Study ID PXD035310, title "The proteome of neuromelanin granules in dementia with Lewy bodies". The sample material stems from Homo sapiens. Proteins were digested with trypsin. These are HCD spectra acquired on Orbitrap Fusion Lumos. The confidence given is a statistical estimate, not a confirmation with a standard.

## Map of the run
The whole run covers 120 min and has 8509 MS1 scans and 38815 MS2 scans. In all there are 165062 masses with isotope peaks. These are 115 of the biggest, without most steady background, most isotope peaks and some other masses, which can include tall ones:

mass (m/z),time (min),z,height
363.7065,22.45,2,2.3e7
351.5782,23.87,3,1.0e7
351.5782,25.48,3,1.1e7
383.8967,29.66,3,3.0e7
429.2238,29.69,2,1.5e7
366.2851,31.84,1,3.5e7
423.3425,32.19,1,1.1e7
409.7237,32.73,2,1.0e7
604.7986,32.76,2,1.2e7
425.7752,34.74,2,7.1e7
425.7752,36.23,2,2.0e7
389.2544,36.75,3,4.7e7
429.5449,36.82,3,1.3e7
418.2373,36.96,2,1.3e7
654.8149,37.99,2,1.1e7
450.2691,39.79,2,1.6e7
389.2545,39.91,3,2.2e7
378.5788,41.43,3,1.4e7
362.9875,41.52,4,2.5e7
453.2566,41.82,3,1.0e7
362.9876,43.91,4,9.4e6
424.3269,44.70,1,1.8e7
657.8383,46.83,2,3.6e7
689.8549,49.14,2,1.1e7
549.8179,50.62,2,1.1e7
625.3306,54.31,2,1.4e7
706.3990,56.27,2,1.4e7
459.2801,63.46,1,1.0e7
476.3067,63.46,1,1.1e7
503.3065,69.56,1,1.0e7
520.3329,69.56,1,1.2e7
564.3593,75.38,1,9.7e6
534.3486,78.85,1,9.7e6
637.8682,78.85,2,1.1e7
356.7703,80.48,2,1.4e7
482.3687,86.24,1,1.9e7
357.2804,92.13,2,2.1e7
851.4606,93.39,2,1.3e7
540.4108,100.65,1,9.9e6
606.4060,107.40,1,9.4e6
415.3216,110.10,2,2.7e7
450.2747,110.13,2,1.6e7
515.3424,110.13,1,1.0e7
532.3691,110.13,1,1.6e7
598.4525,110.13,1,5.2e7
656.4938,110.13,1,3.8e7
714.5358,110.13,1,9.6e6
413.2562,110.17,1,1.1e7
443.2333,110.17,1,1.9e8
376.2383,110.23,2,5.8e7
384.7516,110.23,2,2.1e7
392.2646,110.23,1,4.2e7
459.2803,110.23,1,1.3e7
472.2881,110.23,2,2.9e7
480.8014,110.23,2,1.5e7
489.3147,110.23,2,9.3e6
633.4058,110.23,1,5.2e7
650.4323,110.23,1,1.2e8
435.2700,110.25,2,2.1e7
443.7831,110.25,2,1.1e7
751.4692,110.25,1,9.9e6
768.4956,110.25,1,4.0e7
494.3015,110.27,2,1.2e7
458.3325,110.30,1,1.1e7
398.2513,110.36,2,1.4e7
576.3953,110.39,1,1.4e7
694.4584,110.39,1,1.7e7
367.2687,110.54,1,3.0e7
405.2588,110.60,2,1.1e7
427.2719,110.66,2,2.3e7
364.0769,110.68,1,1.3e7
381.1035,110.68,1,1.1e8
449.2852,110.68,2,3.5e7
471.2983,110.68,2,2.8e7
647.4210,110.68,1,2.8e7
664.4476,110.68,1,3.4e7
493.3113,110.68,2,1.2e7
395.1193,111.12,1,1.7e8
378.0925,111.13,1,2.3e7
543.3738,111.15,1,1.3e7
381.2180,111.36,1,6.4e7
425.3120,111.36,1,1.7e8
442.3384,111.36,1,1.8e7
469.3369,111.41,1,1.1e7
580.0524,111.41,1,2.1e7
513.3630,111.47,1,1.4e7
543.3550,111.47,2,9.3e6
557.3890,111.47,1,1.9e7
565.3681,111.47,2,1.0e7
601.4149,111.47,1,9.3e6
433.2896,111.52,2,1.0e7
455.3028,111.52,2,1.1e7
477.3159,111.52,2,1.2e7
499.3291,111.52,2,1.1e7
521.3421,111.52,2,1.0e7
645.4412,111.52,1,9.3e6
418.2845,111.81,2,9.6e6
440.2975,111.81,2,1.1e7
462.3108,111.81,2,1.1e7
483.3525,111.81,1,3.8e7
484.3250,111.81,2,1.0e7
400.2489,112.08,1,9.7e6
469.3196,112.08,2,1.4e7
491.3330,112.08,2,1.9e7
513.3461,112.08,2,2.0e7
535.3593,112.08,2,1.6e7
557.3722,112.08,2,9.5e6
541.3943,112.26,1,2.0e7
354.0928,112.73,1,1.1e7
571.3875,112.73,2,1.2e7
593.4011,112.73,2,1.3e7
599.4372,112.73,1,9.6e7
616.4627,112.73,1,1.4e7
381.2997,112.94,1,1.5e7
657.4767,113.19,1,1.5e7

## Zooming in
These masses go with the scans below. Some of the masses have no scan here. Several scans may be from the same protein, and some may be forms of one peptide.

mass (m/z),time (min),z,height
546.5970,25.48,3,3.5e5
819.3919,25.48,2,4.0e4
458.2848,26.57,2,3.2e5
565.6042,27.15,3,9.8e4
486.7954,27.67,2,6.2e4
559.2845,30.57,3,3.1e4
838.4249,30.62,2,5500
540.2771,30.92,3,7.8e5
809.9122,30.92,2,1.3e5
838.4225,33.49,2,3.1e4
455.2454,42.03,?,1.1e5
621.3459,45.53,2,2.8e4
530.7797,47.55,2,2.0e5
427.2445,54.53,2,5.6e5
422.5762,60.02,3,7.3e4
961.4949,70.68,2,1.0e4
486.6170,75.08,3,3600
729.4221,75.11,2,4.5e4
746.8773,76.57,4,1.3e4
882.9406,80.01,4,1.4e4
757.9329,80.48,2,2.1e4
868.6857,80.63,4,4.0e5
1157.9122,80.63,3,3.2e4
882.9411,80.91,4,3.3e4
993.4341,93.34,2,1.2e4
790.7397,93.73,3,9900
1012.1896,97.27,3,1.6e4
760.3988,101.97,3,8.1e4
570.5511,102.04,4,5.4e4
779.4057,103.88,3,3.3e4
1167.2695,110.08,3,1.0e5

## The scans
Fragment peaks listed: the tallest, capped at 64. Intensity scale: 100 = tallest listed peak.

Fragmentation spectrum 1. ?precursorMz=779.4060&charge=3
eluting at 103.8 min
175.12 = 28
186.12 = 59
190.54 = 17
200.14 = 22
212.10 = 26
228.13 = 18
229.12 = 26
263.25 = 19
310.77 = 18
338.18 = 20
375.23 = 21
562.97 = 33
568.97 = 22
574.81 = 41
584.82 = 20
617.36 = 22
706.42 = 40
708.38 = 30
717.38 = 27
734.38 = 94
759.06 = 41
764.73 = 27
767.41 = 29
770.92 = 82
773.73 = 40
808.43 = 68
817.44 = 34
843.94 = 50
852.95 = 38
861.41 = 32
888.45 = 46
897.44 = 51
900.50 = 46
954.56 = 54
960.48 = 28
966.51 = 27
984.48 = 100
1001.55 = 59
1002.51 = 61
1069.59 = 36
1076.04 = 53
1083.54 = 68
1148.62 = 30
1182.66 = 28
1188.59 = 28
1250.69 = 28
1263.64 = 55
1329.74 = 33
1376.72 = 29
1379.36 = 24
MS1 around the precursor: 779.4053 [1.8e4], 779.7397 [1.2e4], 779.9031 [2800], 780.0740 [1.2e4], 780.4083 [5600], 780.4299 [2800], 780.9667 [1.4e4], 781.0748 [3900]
Marked peaks: 175.12 = y1, 338.18 = y2, 706.42 = y6, 900.50 = y8, 1001.55 = y9, 1148.62 = y10, 574.81 = y10 2+, 1263.64 = y11, 1376.72 = y12, 888.45 = y16 2+, 1002.51 = y18 2+, 1076.04 = y19 2+, 861.41 = b7, 960.48 = b8, 1188.59 = b10, 773.73 = precursor-NH3 3+
Putative peptide: K[Carbamidomethyl]FDLGQDVIDFTGHALALYR [0.45]; [Carbamidomethyl]-KFDLGQDVIDFTGHALALYR [0.45]
Same sequence; the site is what is uncertain.

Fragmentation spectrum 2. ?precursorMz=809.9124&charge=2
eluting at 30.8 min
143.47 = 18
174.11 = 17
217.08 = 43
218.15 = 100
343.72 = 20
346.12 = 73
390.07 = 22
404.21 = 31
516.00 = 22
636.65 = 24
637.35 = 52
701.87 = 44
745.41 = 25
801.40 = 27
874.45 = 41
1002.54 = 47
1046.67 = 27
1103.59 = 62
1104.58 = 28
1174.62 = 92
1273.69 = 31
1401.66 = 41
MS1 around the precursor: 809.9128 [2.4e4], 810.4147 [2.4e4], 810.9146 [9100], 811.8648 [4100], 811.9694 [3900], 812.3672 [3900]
Marked peaks: 218.15 = y2, 404.21 = y4, 745.41 = y7, 874.45 = y8, 1002.54 = y9, 1103.59 = y10, 1174.62 = y11, 1273.69 = y12, 637.35 = y12 2+, 701.87 = y13 2+, 217.08 = b2, 346.12 = b3, 1401.66 = b13, 801.40 = precursor-NH3 2+
Putative peptide: SEEVATKEELVADAK [0.99]

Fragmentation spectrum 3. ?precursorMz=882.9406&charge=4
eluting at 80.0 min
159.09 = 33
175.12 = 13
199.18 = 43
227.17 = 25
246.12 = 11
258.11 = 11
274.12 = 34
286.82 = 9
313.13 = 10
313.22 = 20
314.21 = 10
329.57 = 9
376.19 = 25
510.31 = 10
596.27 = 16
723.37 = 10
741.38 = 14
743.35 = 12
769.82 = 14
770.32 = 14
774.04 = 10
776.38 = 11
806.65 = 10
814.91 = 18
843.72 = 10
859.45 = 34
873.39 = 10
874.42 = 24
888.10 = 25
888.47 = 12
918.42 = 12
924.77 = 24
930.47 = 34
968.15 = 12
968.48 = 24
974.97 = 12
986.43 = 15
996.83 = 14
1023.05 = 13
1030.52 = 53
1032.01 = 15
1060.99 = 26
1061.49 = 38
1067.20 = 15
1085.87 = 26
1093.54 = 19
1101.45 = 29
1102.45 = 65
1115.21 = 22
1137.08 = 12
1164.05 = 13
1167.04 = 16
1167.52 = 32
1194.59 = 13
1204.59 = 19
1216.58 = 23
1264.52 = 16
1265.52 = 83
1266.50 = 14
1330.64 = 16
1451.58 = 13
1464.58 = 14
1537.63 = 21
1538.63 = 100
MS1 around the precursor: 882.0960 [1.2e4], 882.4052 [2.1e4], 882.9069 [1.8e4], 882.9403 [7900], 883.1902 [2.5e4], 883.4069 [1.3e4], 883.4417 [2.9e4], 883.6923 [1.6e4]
Marked peaks: 859.45 = y9, 930.47 = y10, 1093.54 = y11, 1194.59 = y12, 1030.52 = y19 2+, 1216.58 = y22 2+, 1330.64 = y24 2+, 996.83 = y27 3+, 1085.87 = y30 3+, 274.12 = b2, 741.38 = b7, 313.13 = b3-H2O, 723.37 = b7-H2O, 246.12 = a2, 314.21 = int LSL, 159.09 = Imm-W
Putative peptide: WSGPLSLQEVDEQPQHPLH[Carbamidomethyl]VTYAGAAVDELGK [0.20]; WSGPLSLQEVDEQPQH[Carbamidomethyl]PLHVTYAGAAVDELGK [0.20]
Same sequence; the site is what is uncertain.

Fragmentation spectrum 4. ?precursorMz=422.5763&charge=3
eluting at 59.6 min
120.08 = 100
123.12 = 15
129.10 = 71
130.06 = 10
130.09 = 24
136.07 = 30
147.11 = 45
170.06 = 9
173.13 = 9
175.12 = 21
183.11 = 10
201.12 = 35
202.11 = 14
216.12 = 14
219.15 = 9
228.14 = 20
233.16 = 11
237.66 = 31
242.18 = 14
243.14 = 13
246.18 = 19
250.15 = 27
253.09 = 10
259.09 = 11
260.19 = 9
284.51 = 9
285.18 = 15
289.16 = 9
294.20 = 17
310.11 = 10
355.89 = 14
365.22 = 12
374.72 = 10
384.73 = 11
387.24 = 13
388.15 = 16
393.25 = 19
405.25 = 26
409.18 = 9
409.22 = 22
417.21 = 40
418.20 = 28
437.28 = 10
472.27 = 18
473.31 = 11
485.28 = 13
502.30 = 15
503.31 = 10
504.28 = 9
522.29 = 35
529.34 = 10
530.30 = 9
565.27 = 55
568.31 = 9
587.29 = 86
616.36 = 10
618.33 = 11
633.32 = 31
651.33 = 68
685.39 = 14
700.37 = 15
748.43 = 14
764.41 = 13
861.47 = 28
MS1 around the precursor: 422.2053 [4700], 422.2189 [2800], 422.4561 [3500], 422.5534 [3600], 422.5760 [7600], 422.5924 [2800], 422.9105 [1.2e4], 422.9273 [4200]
Marked peaks: 147.11 = y1, 246.18 = y2, 393.25 = y3, 522.29 = y4, 651.33 = y5, 764.41 = y6, 861.47 = y7, 242.18 = b2, 405.25 = b3, 502.30 = b4, 129.10 = y1-H2O, 130.09 = y1-NH3, 504.28 = y4-H2O, 633.32 = y5-H2O, 568.31 = y9-NH3 2+, 387.24 = b3-H2O, 485.28 = b4-NH3, 120.08 = Imm-F, 136.07 = Imm-Y
Putative peptide: LKYPLEEFVK [0.99]
Another precursor seems to contribute: RAPFDLFENR, charge 3, m/z 422.22; its peaks: 175.12 = y1, 228.14 = b2, 289.16 = y2, 418.20 = y3, 472.27 = b4, 565.27 = y4, 587.29 = b5, 700.37 = b6

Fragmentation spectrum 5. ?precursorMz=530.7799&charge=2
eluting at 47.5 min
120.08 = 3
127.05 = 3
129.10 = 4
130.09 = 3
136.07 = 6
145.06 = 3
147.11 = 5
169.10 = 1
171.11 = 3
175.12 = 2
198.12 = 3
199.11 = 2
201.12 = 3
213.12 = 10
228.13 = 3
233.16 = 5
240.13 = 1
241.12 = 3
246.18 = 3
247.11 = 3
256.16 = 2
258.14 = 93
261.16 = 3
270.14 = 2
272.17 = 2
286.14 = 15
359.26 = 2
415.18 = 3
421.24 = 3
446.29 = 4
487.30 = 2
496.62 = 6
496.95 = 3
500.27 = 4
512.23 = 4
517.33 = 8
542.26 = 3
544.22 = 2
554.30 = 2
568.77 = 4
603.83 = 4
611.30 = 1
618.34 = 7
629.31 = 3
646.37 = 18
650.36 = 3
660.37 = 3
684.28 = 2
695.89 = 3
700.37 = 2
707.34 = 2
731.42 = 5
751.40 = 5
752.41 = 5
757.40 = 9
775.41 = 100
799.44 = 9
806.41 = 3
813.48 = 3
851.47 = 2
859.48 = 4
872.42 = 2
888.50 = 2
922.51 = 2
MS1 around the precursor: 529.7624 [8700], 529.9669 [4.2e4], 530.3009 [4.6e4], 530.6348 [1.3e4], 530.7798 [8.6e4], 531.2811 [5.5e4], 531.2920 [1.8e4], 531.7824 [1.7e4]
Marked peaks: 147.11 = y1, 246.18 = y2, 359.26 = y3, 446.29 = y4, 517.33 = y5, 646.37 = y6, 775.41 = y7, 888.50 = y8, 286.14 = b2, 415.18 = b3, 544.22 = b4, 129.10 = y1-H2O, 130.09 = y1-NH3, 757.40 = y7-H2O, 684.28 = b6-H2O, 145.06 = a1, 258.14 = a2, 201.12 = int SL
Putative peptide: [Carbamidomethyl]-DIEEASLVK [0.65]; D[Carbamidomethyl]IEEASLVK [0.20]
Same sequence; the site is what is uncertain.

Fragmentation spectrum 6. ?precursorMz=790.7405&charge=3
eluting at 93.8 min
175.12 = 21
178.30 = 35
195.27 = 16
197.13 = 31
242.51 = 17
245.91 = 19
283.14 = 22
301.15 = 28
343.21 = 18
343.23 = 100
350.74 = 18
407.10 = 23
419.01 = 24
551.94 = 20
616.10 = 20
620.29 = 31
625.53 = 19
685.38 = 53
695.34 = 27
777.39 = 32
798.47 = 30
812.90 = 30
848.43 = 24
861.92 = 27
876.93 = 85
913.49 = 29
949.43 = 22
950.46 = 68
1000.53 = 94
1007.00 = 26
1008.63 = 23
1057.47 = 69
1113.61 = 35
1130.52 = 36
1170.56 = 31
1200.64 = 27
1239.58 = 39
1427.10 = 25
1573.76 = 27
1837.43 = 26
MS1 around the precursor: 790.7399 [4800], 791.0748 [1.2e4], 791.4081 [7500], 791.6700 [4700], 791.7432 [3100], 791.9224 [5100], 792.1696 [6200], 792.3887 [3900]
Marked peaks: 343.23 = y3, 685.38 = y6, 798.47 = y7, 913.49 = y8, 1000.53 = y9, 1113.61 = y10, 1200.64 = y11, 301.15 = b2, 1057.47 = b9, 1170.56 = b10, 283.14 = b2-H2O, 1239.58 = b11-H2O, 620.29 = b11-H2O 2+, 197.13 = int VP
Putative peptide: [Carbamidomethyl]-DKLDGNELDLSLSDLNEVPVK [0.25]; DK[Carbamidomethyl]LDGNELDLSLSDLNEVPVK [0.05]; D[Carbamidomethyl]KLDGNELDLSLSDLNEVPVK [0.05]
Same sequence; the site is what is uncertain.

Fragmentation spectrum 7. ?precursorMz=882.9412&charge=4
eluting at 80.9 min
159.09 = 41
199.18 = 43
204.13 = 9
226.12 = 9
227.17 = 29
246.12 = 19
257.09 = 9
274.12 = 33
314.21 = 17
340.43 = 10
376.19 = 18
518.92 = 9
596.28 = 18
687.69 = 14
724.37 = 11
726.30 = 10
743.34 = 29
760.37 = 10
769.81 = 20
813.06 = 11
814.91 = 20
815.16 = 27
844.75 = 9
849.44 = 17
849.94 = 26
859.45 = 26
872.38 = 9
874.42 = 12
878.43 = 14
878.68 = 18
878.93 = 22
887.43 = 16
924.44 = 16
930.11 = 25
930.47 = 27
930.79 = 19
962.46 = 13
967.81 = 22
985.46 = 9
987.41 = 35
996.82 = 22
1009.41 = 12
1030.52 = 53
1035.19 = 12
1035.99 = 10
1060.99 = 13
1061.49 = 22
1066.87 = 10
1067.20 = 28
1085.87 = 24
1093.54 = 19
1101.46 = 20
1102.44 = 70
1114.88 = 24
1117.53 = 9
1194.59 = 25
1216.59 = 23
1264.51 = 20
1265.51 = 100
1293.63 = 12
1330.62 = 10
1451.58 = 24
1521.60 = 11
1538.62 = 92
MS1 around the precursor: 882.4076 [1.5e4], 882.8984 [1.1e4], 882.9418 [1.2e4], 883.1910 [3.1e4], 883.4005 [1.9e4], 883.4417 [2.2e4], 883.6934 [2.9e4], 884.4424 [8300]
Marked peaks: 204.13 = y2, 859.45 = y9, 1093.54 = y11, 1194.59 = y12, 849.44 = y16 2+, 1030.52 = y19 2+, 1216.59 = y22 2+, 1330.62 = y24 2+, 887.43 = y24 3+, 930.11 = y25 3+, 967.81 = y26 3+, 996.82 = y27 3+, 1066.87 = y29 3+, 1085.87 = y30 3+, 1114.88 = y31 3+, 274.12 = b2, 246.12 = a2, 878.43 = precursor-H2O 4+, 878.68 = precursor-NH3 4+, 314.21 = int LSL, 159.09 = Imm-W, 849.94 = y16 2+ isotope, 878.93 = precursor-NH3 4+ isotope, 1067.20 = y29 3+ isotope
Putative peptide: WSGPLSLQEVDEQPQHPLH[Carbamidomethyl]VTYAGAAVDELGK [0.35]

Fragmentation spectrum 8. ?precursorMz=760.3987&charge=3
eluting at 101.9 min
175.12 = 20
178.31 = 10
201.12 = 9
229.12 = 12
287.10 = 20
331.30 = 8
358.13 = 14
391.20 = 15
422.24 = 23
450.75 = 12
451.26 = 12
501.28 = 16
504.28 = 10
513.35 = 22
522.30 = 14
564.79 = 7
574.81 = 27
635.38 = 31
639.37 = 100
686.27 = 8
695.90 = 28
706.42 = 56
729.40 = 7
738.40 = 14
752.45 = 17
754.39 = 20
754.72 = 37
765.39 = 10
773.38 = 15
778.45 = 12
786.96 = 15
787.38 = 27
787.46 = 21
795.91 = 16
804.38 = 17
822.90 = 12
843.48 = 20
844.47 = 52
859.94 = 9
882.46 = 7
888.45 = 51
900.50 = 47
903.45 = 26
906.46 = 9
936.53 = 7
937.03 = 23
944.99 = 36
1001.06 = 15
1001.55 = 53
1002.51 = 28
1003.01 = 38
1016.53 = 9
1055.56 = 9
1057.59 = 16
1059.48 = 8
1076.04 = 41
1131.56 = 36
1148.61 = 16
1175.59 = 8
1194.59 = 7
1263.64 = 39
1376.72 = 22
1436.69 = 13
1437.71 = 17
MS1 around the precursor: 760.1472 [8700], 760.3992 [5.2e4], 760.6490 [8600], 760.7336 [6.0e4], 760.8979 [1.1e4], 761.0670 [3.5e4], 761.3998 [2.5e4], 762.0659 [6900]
Marked peaks: 175.12 = y1, 451.26 = y3, 522.30 = y4, 635.38 = y5, 706.42 = y6, 843.48 = y7, 422.24 = y7 2+, 900.50 = y8, 450.75 = y8 2+, 1001.55 = y9, 501.28 = y9 2+, 1148.61 = y10, 574.81 = y10 2+, 1263.64 = y11, 1376.72 = y12, 738.40 = y13 2+, 795.91 = y14 2+, 859.94 = y15 2+, 888.45 = y16 2+, 944.99 = y17 2+, 1002.51 = y18 2+, 1076.04 = y19 2+, 391.20 = b3, 504.28 = b4, 804.38 = b7, 903.45 = b8, 1016.53 = b9, 1131.56 = b10, 1436.69 = b13, 787.38 = b14 2+, 822.90 = b15 2+, 729.40 = y13-H2O 2+, 754.39 = precursor-H2O 3+, 754.72 = precursor-NH3 3+, 201.12 = int DL-CO, 229.12 = int DL, 1003.01 = y18 2+ isotope
Putative peptide: KFDLGQDVIDFTGHALALYR [0.99]

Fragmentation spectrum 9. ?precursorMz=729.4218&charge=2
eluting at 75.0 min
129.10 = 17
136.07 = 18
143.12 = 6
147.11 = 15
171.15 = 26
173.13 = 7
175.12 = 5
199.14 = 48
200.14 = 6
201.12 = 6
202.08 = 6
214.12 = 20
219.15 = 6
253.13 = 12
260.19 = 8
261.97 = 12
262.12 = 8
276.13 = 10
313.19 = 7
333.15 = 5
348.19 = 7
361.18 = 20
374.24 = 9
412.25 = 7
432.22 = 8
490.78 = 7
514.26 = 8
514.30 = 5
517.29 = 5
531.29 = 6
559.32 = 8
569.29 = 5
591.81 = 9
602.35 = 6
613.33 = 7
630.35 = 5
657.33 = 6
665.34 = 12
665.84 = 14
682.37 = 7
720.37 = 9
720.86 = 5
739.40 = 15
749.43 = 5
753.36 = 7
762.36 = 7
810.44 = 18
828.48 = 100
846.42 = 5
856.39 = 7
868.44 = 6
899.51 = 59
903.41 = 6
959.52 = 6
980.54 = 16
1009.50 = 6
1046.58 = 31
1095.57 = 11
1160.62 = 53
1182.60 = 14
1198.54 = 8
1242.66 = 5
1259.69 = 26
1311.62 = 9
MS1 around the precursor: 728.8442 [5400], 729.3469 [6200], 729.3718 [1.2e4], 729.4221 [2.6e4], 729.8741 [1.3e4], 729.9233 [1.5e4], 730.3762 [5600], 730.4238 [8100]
Marked peaks: 147.11 = y1, 260.19 = y2, 517.29 = y4, 828.48 = y7, 899.51 = y8, 1046.58 = y9, 1160.62 = y10, 1259.69 = y11, 199.14 = b2, 412.25 = b4, 559.32 = b5, 129.10 = y1-H2O, 1242.66 = y11-NH3, 613.33 = b6-NH3, 810.44 = b8-H2O, 171.15 = a2, 214.12 = int VN, 262.12 = int NF, 313.19 = int VVN, 333.15 = int NFA, 361.18 = int VNF, 432.22 = int VNFA, 569.29 = int PTIQE, 682.37 = int PTIQEI
Putative peptide: VVVNFAPTIQEIK [0.99]

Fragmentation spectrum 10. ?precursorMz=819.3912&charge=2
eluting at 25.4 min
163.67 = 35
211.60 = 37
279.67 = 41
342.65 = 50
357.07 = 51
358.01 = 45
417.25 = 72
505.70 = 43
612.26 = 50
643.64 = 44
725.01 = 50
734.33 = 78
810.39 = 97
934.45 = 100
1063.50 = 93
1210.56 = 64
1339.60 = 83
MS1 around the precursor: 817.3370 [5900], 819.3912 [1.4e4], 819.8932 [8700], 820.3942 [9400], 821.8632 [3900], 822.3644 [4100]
Marked peaks: 417.25 = y3, 934.45 = y8, 1063.50 = y9, 1210.56 = y10, 1339.60 = y11, 734.33 = y12 2+, 810.39 = precursor-H2O 2+
Putative peptide: LGQEFEETTADNRK [0.90]

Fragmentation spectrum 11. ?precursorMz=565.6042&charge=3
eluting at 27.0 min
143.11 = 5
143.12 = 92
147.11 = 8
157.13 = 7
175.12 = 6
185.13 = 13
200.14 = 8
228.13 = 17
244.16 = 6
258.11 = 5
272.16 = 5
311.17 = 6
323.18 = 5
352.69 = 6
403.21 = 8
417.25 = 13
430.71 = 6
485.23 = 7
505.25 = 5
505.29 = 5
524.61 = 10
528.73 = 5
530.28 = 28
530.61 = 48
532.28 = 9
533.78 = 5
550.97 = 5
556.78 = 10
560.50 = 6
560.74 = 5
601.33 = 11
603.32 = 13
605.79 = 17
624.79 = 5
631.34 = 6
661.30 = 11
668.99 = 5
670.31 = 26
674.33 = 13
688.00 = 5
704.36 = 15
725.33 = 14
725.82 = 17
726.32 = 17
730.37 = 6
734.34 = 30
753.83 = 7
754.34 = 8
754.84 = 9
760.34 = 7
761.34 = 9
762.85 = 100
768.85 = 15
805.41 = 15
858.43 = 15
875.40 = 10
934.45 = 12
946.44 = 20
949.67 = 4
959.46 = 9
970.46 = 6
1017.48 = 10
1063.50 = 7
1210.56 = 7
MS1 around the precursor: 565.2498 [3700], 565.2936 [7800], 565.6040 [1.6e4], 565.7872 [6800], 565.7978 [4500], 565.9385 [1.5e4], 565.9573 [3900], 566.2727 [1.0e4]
Against scan 10, the neutral mass is about 57.02 Da heavier. Shared peaks include that scan's y3, y8, y9, y10 and y12 2+.
Marked peaks: 147.11 = y1, 417.25 = y3, 532.28 = y4, 603.32 = y5, 704.36 = y6, 352.69 = y6 2+, 805.41 = y7, 403.21 = y7 2+, 934.45 = y8, 1063.50 = y9, 1210.56 = y10, 605.79 = y10 2+, 670.31 = y11 2+, 734.34 = y12 2+, 762.85 = y13 2+, 228.13 = b2, 485.23 = b4, 761.34 = b6, 661.30 = y11-H2O 2+, 725.33 = y12-H2O 2+, 725.82 = y12-NH3 2+, 753.83 = y13-H2O 2+, 754.34 = y13-NH3 2+, 143.12 = a1, 200.14 = a2, 258.11 = int QE, 726.32 = y12-NH3 2+ isotope, 754.84 = y13-NH3 2+ isotope
Putative peptide: [Carbamidomethyl]-LGQEFEETTADNRK [0.85]

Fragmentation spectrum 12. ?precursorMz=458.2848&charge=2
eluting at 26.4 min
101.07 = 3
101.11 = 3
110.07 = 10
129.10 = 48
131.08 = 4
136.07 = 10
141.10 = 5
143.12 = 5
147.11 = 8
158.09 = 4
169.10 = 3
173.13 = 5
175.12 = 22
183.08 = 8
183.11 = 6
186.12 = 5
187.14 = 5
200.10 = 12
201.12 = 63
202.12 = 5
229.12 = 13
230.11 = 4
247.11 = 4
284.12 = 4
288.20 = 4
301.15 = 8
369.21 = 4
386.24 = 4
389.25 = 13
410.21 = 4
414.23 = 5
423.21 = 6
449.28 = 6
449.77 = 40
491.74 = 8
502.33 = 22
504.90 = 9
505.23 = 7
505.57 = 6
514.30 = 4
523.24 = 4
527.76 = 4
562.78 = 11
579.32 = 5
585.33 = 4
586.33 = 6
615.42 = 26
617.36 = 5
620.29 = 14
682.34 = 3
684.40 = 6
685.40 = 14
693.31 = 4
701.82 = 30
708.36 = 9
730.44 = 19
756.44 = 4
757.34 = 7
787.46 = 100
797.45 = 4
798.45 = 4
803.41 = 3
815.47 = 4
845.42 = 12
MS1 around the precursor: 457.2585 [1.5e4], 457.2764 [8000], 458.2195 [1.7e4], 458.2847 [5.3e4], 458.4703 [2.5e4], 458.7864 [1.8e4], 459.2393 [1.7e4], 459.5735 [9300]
Marked peaks: 175.12 = y1, 288.20 = y2, 389.25 = y3, 502.33 = y4, 615.42 = y5, 730.44 = y6, 787.46 = y7, 186.12 = b2, 301.15 = b3, 414.23 = b4, 158.09 = y1-NH3, 169.10 = b2-NH3, 284.12 = b3-NH3, 101.11 = a1, 386.24 = a4, 449.28 = precursor-H2O 2+, 449.77 = precursor-NH3 2+, 201.12 = int DI-CO, 229.12 = int DI
Putative peptide: KGDIITIR [0.99]

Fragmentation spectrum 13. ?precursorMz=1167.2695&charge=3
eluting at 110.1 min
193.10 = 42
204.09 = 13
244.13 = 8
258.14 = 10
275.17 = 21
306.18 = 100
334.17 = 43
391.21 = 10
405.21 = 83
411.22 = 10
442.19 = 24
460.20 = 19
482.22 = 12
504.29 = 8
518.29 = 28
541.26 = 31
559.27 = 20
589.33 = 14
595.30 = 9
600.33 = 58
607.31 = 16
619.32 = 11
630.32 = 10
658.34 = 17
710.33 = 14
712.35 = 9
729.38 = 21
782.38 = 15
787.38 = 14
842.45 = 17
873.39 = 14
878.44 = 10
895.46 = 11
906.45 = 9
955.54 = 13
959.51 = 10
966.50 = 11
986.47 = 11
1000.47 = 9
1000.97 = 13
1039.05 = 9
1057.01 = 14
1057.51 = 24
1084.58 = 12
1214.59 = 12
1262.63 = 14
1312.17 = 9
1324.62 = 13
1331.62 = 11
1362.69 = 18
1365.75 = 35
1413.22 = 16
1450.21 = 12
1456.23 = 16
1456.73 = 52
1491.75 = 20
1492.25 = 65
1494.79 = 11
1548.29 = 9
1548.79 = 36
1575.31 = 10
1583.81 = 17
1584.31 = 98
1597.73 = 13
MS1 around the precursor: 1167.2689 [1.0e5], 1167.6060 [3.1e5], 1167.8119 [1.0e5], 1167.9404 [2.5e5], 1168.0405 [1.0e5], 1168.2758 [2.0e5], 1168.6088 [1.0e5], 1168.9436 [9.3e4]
Marked peaks: 275.17 = y2, 600.33 = y5, 729.38 = y6, 842.45 = y7, 955.54 = y8, 1084.58 = y9, 1365.75 = y12, 1494.79 = y13, 1039.05 = y18 2+, 1456.23 = y26 2+, 1491.75 = y27 2+, 1548.29 = y28 2+, 1583.81 = y29 2+, 334.17 = b2, 405.21 = b3, 518.29 = b4, 589.33 = b5, 258.14 = y2-NH3, 712.35 = y6-NH3, 1575.31 = y29-NH3 2+, 959.51 = b9-H2O, 193.10 = a1, 306.18 = a2, 411.22 = int EPAL, 1456.73 = y26 2+ isotope, 1492.25 = y27 2+ isotope
Putative peptide: [Carbamidomethyl]-YIAIASTTVETTDPEKEVEPALELLEPIDQK [0.35]

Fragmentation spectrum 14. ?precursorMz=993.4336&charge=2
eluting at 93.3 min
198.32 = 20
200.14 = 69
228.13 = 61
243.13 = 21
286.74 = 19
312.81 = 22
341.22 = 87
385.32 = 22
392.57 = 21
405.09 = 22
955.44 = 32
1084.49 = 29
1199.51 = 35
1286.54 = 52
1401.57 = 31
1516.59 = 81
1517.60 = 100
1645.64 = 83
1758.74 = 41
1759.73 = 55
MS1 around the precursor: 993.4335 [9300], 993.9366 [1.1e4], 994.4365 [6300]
Marked peaks: 955.44 = y7, 1084.49 = y8, 1199.51 = y9, 1286.54 = y10, 1401.57 = y11, 1516.59 = y12, 1645.64 = y13, 1758.74 = y14, 228.13 = b2, 341.22 = b3, 200.14 = a2, 243.13 = int LE, 1517.60 = y12 isotope, 1759.73 = y14 isotope
Putative peptide: NLLEDDSDEEEDFFLR [0.99]

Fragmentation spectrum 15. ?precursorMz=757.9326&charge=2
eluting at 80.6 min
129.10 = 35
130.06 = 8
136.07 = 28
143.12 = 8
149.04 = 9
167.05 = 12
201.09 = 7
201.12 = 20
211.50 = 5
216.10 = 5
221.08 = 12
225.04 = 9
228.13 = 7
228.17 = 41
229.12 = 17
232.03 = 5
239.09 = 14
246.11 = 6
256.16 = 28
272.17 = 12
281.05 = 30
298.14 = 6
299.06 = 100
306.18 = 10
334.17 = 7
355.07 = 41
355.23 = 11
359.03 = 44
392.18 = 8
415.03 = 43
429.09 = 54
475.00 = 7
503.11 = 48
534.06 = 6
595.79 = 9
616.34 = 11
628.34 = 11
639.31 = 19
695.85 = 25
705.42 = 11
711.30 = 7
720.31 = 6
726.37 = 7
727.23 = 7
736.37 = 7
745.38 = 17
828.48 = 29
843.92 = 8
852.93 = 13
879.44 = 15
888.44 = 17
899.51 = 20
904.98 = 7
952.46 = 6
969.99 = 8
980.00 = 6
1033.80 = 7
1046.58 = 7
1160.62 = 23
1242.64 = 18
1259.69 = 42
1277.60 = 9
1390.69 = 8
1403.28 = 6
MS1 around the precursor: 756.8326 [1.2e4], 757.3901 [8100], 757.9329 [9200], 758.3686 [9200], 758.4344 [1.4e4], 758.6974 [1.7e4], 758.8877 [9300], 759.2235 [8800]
Marked peaks: 828.48 = y7, 899.51 = y8, 1046.58 = y9, 1160.62 = y10, 1259.69 = y11, 256.16 = b2, 355.23 = b3, 616.34 = b5, 129.10 = a1, 228.17 = a2
Putative peptide: [Carbamidomethyl]-VVVNFAPTIQEIK [0.30]

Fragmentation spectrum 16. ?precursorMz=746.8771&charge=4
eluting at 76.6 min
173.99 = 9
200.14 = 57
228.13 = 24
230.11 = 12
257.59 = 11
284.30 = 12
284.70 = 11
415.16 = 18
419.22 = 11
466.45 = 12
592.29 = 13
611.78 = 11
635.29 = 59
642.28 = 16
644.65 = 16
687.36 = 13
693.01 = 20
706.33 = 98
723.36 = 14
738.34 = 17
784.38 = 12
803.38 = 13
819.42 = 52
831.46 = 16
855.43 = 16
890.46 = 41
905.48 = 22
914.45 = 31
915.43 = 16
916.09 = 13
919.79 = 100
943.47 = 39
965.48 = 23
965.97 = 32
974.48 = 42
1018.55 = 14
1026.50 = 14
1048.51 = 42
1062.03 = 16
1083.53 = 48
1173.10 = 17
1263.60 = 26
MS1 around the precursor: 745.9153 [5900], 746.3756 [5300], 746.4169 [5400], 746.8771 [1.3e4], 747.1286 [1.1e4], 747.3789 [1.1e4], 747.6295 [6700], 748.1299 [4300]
Marked peaks: 419.22 = y4, 635.29 = y6, 706.33 = y7, 819.42 = y8, 890.46 = y9, 919.79 = y26 3+, 943.47 = y27 3+, 228.13 = b2, 642.28 = b6, 974.48 = b18 2+, 1083.53 = b20 2+, 965.48 = b18-H2O 2+, 965.97 = b18-NH3 2+, 200.14 = a2, 415.16 = int ANDN
Putative peptide: [Carbamidomethyl]-VANDNAPEHALRPGFLSTFALATDQGSK [0.35]

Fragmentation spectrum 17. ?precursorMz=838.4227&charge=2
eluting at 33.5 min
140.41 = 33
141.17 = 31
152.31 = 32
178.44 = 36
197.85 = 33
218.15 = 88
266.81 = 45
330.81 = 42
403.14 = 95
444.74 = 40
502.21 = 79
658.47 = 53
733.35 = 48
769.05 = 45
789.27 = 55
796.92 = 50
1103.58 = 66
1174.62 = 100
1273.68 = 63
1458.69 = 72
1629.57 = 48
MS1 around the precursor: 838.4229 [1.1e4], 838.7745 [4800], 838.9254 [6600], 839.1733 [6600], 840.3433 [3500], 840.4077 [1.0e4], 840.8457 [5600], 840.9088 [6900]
Marked peaks: 218.15 = y2, 1103.58 = y10, 1174.62 = y11, 1273.68 = y12, 403.14 = b3, 502.21 = b4, 1458.69 = b13
Putative peptide: [Carbamidomethyl]-SEEVATKEELVADAK [0.40]

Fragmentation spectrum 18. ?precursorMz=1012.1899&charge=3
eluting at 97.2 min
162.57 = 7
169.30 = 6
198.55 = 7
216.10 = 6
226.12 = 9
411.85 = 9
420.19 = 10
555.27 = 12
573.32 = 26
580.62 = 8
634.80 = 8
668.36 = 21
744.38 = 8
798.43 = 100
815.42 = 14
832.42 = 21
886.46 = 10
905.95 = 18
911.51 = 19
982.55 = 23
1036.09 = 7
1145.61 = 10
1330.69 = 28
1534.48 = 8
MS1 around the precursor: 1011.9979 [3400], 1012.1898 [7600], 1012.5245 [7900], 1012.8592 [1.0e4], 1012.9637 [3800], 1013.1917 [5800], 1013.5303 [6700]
Marked peaks: 573.32 = y5, 798.43 = y7, 911.51 = y8, 982.55 = y9, 1145.61 = y10, 1330.69 = y12, 555.27 = b6, 668.36 = b7, 815.42 = b8, 886.46 = b9, 226.12 = int PQ, 420.19 = int GQAY
Putative peptide: PSSSPVIFAGGQAYTIQGQYAIPQPDLTK [0.90]

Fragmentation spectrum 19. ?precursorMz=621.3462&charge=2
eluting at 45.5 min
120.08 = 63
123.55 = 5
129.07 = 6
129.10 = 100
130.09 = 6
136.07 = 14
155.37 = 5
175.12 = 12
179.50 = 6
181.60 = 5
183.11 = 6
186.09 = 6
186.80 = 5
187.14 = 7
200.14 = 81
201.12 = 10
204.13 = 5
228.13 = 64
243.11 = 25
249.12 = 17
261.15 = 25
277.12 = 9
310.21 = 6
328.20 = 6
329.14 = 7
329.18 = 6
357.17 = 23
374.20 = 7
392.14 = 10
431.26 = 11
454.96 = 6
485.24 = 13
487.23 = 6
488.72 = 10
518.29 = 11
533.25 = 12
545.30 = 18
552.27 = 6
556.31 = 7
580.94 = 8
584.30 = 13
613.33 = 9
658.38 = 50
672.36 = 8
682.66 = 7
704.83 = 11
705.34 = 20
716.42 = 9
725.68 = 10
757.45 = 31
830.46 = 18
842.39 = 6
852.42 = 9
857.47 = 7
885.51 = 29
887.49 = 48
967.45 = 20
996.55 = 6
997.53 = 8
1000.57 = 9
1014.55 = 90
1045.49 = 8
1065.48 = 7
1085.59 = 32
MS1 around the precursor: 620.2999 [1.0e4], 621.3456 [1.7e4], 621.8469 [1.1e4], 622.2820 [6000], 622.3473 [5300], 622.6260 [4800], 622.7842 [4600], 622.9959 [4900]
Marked peaks: 261.15 = y2, 431.26 = y4, 545.30 = y5, 658.38 = y6, 757.45 = y7, 885.51 = y8, 1014.55 = y9, 1085.59 = y10, 228.13 = b2, 357.17 = b3, 485.24 = b4, 584.30 = b5, 130.09 = y1-NH3, 996.55 = y9-H2O, 997.53 = y9-NH3, 129.10 = a1, 200.14 = a2, 329.18 = a3, 556.31 = a5, 186.09 = int NA, 329.14 = int AEQ
Putative peptide: [Carbamidomethyl]-VAEQVLNAVNK [0.80]

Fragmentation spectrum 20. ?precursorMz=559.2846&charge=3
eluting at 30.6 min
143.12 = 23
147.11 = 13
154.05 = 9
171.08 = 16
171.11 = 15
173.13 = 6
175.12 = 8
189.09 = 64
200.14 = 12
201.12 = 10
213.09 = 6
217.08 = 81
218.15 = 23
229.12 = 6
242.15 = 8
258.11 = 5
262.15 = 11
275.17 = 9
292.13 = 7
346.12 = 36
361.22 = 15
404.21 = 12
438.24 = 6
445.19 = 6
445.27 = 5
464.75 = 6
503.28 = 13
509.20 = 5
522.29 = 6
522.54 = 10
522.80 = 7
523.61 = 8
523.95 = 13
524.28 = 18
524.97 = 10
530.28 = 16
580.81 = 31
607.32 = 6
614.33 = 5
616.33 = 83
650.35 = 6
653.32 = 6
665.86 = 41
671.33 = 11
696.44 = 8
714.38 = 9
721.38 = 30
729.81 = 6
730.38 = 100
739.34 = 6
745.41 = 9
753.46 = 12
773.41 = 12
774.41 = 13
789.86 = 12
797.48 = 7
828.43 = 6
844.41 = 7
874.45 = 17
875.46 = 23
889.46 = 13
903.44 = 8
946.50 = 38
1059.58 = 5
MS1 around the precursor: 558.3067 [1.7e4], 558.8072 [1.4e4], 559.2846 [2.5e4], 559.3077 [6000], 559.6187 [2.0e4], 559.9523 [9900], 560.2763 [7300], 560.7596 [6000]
Compared with scan 2, this peptide measures about 57.02 Da heavier. The peaks in common include scan 2's b2, b3, y2, y4, y7 and y8. Shifted by that mass, divided by the ion's charge: that scan's y12 2+ to 665.86, y13 2+ to 730.38.
Marked peaks: 147.11 = y1, 218.15 = y2, 404.21 = y4, 503.28 = y5, 745.41 = y7, 874.45 = y8, 530.28 = y9 2+, 580.81 = y10 2+, 616.33 = y11 2+, 665.86 = y12 2+, 730.38 = y13 2+, 217.08 = b2, 346.12 = b3, 445.19 = b4, 200.14 = y2-H2O, 201.12 = y2-NH3, 607.32 = y11-H2O 2+, 721.38 = y13-H2O 2+, 189.09 = a2, 143.12 = int VA-CO, 171.11 = int VA, 229.12 = int EV, 258.11 = int ADA
Putative peptide: SEEVATK[Carbamidomethyl]EELVADAK [0.90]

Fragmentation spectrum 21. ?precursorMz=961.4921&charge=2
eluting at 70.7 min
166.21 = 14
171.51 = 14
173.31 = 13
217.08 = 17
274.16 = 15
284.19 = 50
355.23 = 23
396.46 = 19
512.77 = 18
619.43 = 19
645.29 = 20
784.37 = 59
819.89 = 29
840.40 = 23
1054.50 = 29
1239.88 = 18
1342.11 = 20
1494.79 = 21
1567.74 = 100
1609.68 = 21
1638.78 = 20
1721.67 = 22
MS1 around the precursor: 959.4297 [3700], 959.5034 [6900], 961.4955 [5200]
Marked peaks: 840.40 = y7, 1054.50 = y9, 1567.74 = y14, 784.37 = y14 2+, 1638.78 = y15, 819.89 = y15 2+, 284.19 = b3, 355.23 = b4, 217.08 = int SE
Putative peptide: VLAAPSSELDVNTDIYSK [0.60]

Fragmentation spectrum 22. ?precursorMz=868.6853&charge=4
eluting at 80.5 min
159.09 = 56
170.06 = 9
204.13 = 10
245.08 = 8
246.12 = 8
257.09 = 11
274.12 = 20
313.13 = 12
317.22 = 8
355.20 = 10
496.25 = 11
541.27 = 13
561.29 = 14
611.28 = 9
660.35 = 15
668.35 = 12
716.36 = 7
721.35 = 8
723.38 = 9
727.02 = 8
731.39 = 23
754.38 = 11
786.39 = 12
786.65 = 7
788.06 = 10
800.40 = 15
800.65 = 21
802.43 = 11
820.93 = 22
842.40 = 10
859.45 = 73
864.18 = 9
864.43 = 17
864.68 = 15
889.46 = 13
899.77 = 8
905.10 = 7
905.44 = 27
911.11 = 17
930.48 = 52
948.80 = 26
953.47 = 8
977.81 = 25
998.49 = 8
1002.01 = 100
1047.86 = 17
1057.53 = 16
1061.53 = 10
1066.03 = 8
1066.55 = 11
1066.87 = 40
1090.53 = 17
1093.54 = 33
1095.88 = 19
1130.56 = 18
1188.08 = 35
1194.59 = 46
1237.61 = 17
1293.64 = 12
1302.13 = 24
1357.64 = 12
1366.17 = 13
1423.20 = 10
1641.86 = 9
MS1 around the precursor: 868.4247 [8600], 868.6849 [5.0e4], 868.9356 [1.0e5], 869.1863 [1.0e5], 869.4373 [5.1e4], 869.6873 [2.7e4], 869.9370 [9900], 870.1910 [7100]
Marked peaks: 204.13 = y2, 317.22 = y3, 561.29 = y5, 660.35 = y6, 731.39 = y7, 802.43 = y8, 859.45 = y9, 930.48 = y10, 1093.54 = y11, 1194.59 = y12, 820.93 = y16 2+, 889.46 = y17 2+, 1002.01 = y19 2+, 668.35 = y19 3+, 1066.03 = y20 2+, 1130.56 = y21 2+, 1188.08 = y22 2+, 1237.61 = y23 2+, 1302.13 = y24 2+, 1366.17 = y25 2+, 911.11 = y25 3+, 948.80 = y26 3+, 977.81 = y27 3+, 1047.86 = y29 3+, 1066.87 = y30 3+, 800.40 = y30 4+, 1095.88 = y31 3+, 274.12 = b2, 541.27 = b5, 998.49 = b9, 727.02 = b19 3+, 1057.53 = y20-NH3 2+, 1357.64 = y25-NH3 2+, 313.13 = b3-H2O, 723.38 = b7-H2O, 246.12 = a2, 864.18 = precursor-H2O 4+, 864.43 = precursor-NH3 4+, 245.08 = int DE, 355.20 = int SGPL, 159.09 = Imm-W, 800.65 = y30 4+ isotope, 864.68 = precursor-NH3 4+ isotope
Putative peptide: WSGPLSLQEVDEQPQHPLHVTYAGAAVDELGK [0.99]

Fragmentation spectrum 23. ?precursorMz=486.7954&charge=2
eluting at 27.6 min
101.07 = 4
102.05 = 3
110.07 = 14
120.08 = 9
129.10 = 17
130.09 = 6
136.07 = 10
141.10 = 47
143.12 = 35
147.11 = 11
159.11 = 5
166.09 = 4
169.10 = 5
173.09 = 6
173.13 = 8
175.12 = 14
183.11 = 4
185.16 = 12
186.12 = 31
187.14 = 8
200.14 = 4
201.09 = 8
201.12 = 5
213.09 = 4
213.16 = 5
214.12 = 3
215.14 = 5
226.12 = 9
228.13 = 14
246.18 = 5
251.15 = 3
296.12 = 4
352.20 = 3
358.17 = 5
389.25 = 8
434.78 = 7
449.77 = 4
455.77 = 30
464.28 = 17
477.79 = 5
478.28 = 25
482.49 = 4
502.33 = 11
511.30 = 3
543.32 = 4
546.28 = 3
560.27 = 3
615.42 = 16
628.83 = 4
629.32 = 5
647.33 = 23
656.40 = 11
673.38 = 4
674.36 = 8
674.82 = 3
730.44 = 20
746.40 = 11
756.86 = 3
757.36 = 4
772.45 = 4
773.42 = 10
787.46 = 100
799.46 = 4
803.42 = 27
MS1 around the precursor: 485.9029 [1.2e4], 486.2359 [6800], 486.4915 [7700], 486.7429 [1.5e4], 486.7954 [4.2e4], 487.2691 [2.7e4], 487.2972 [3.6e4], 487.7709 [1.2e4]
Against scan 12, the neutral mass is about 57.02 Da heavier. The peaks in common include that scan's y1, y3, y4, y5, y6 and y7. Shifted by that mass: scan 12's b3 to 358.17.
Marked peaks: 175.12 = y1, 389.25 = y3, 502.33 = y4, 615.42 = y5, 730.44 = y6, 787.46 = y7, 186.12 = b1, 358.17 = b3, 226.12 = b2-NH3, 477.79 = precursor-H2O 2+, 478.28 = precursor-NH3 2+
Putative peptide: [Carbamidomethyl]-KGDIITIR [0.80]; K[Carbamidomethyl]GDIITIR [0.10]
Same sequence; the site is what is uncertain.

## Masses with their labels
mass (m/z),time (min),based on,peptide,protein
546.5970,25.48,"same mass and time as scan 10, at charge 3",LGQEFEETTADNRK,PMP2
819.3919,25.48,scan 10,LGQEFEETTADNRK,PMP2
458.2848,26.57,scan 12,KGDIITIR,PMP2
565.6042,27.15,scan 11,[Carbamidomethyl]-LGQEFEETTADNRK,PMP2
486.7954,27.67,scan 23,[Carbamidomethyl]-KGDIITIR (site uncertain),PMP2
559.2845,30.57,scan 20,SEEVATK[Carbamidomethyl]EELVADAK,NEFM
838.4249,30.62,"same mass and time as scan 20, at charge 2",SEEVATK[Carbamidomethyl]EELVADAK,NEFM
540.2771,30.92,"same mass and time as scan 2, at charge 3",SEEVATKEELVADAK,NEFM
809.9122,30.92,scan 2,SEEVATKEELVADAK,NEFM
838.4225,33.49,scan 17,[Carbamidomethyl]-SEEVATKEELVADAK (only a guess),"NEFM, if the peptide is right"
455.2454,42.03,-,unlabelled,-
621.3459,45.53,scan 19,[Carbamidomethyl]-VAEQVLNAVNK (uncertain),"SCPEP1, if the peptide is right"
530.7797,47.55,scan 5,[Carbamidomethyl]-DIEEASLVK (site uncertain),NEFM
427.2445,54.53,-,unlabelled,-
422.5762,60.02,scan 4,LKYPLEEFVK,ABAT
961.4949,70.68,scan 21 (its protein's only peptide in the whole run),VLAAPSSELDVNTDIYSK (uncertain),"NTSR1, if the peptide is right (rests on one peptide)"
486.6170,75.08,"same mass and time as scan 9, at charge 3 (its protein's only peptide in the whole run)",VVVNFAPTIQEIK,NEGR1 (rests on one peptide)
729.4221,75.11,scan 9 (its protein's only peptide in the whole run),VVVNFAPTIQEIK,NEGR1 (rests on one peptide)
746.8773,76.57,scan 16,[Carbamidomethyl]-VANDNAPEHALRPGFLSTFALATDQGSK (only a guess),"LAMTOR3, if the peptide is right"
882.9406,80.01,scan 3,WSGPLSLQEVDEQPQHPLH[Carbamidomethyl]VTYAGAAVDELGK (only a guess),"PEBP1, if the peptide is right"
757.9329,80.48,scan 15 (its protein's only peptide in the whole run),[Carbamidomethyl]-VVVNFAPTIQEIK (only a guess),"NEGR1, if the peptide is right (rests on one peptide)"
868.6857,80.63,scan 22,WSGPLSLQEVDEQPQHPLHVTYAGAAVDELGK,PEBP1
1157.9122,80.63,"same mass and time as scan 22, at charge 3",WSGPLSLQEVDEQPQHPLHVTYAGAAVDELGK,PEBP1
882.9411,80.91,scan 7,WSGPLSLQEVDEQPQHPLH[Carbamidomethyl]VTYAGAAVDELGK (only a guess),"PEBP1, if the peptide is right"
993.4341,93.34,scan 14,NLLEDDSDEEEDFFLR,VAMP4
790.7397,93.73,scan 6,[Carbamidomethyl]-DKLDGNELDLSLSDLNEVPVK (only a guess),"LRRC59, if the peptide is right"
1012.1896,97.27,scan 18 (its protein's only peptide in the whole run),PSSSPVIFAGGQAYTIQGQYAIPQPDLTK,PCBP2 (or a close relative) (rests on one peptide)
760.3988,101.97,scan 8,KFDLGQDVIDFTGHALALYR,GDI1 (or a close relative)
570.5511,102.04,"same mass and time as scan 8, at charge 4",KFDLGQDVIDFTGHALALYR,GDI1 (or a close relative)
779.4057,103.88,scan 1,K[Carbamidomethyl]FDLGQDVIDFTGHALALYR (site uncertain),GDI1 (or a close relative)
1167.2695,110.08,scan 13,[Carbamidomethyl]-YIAIASTTVETTDPEKEVEPALELLEPIDQK (only a guess),"GDI1, if the peptide is right"

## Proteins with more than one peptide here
- Scans 2, 5 and 20: 2 peptides of Neurofilament medium polypeptide (NEFM, P07197). These scans cover residues 209-217 and 592-606 of its 916 residues. Scan 17 may belong here too.
- Scans 10, 11, 12 and 23: 2 peptides of Myelin P2 protein (PMP2, P02689). These scans cover residues 46-53 and 67-80 of its 132 residues.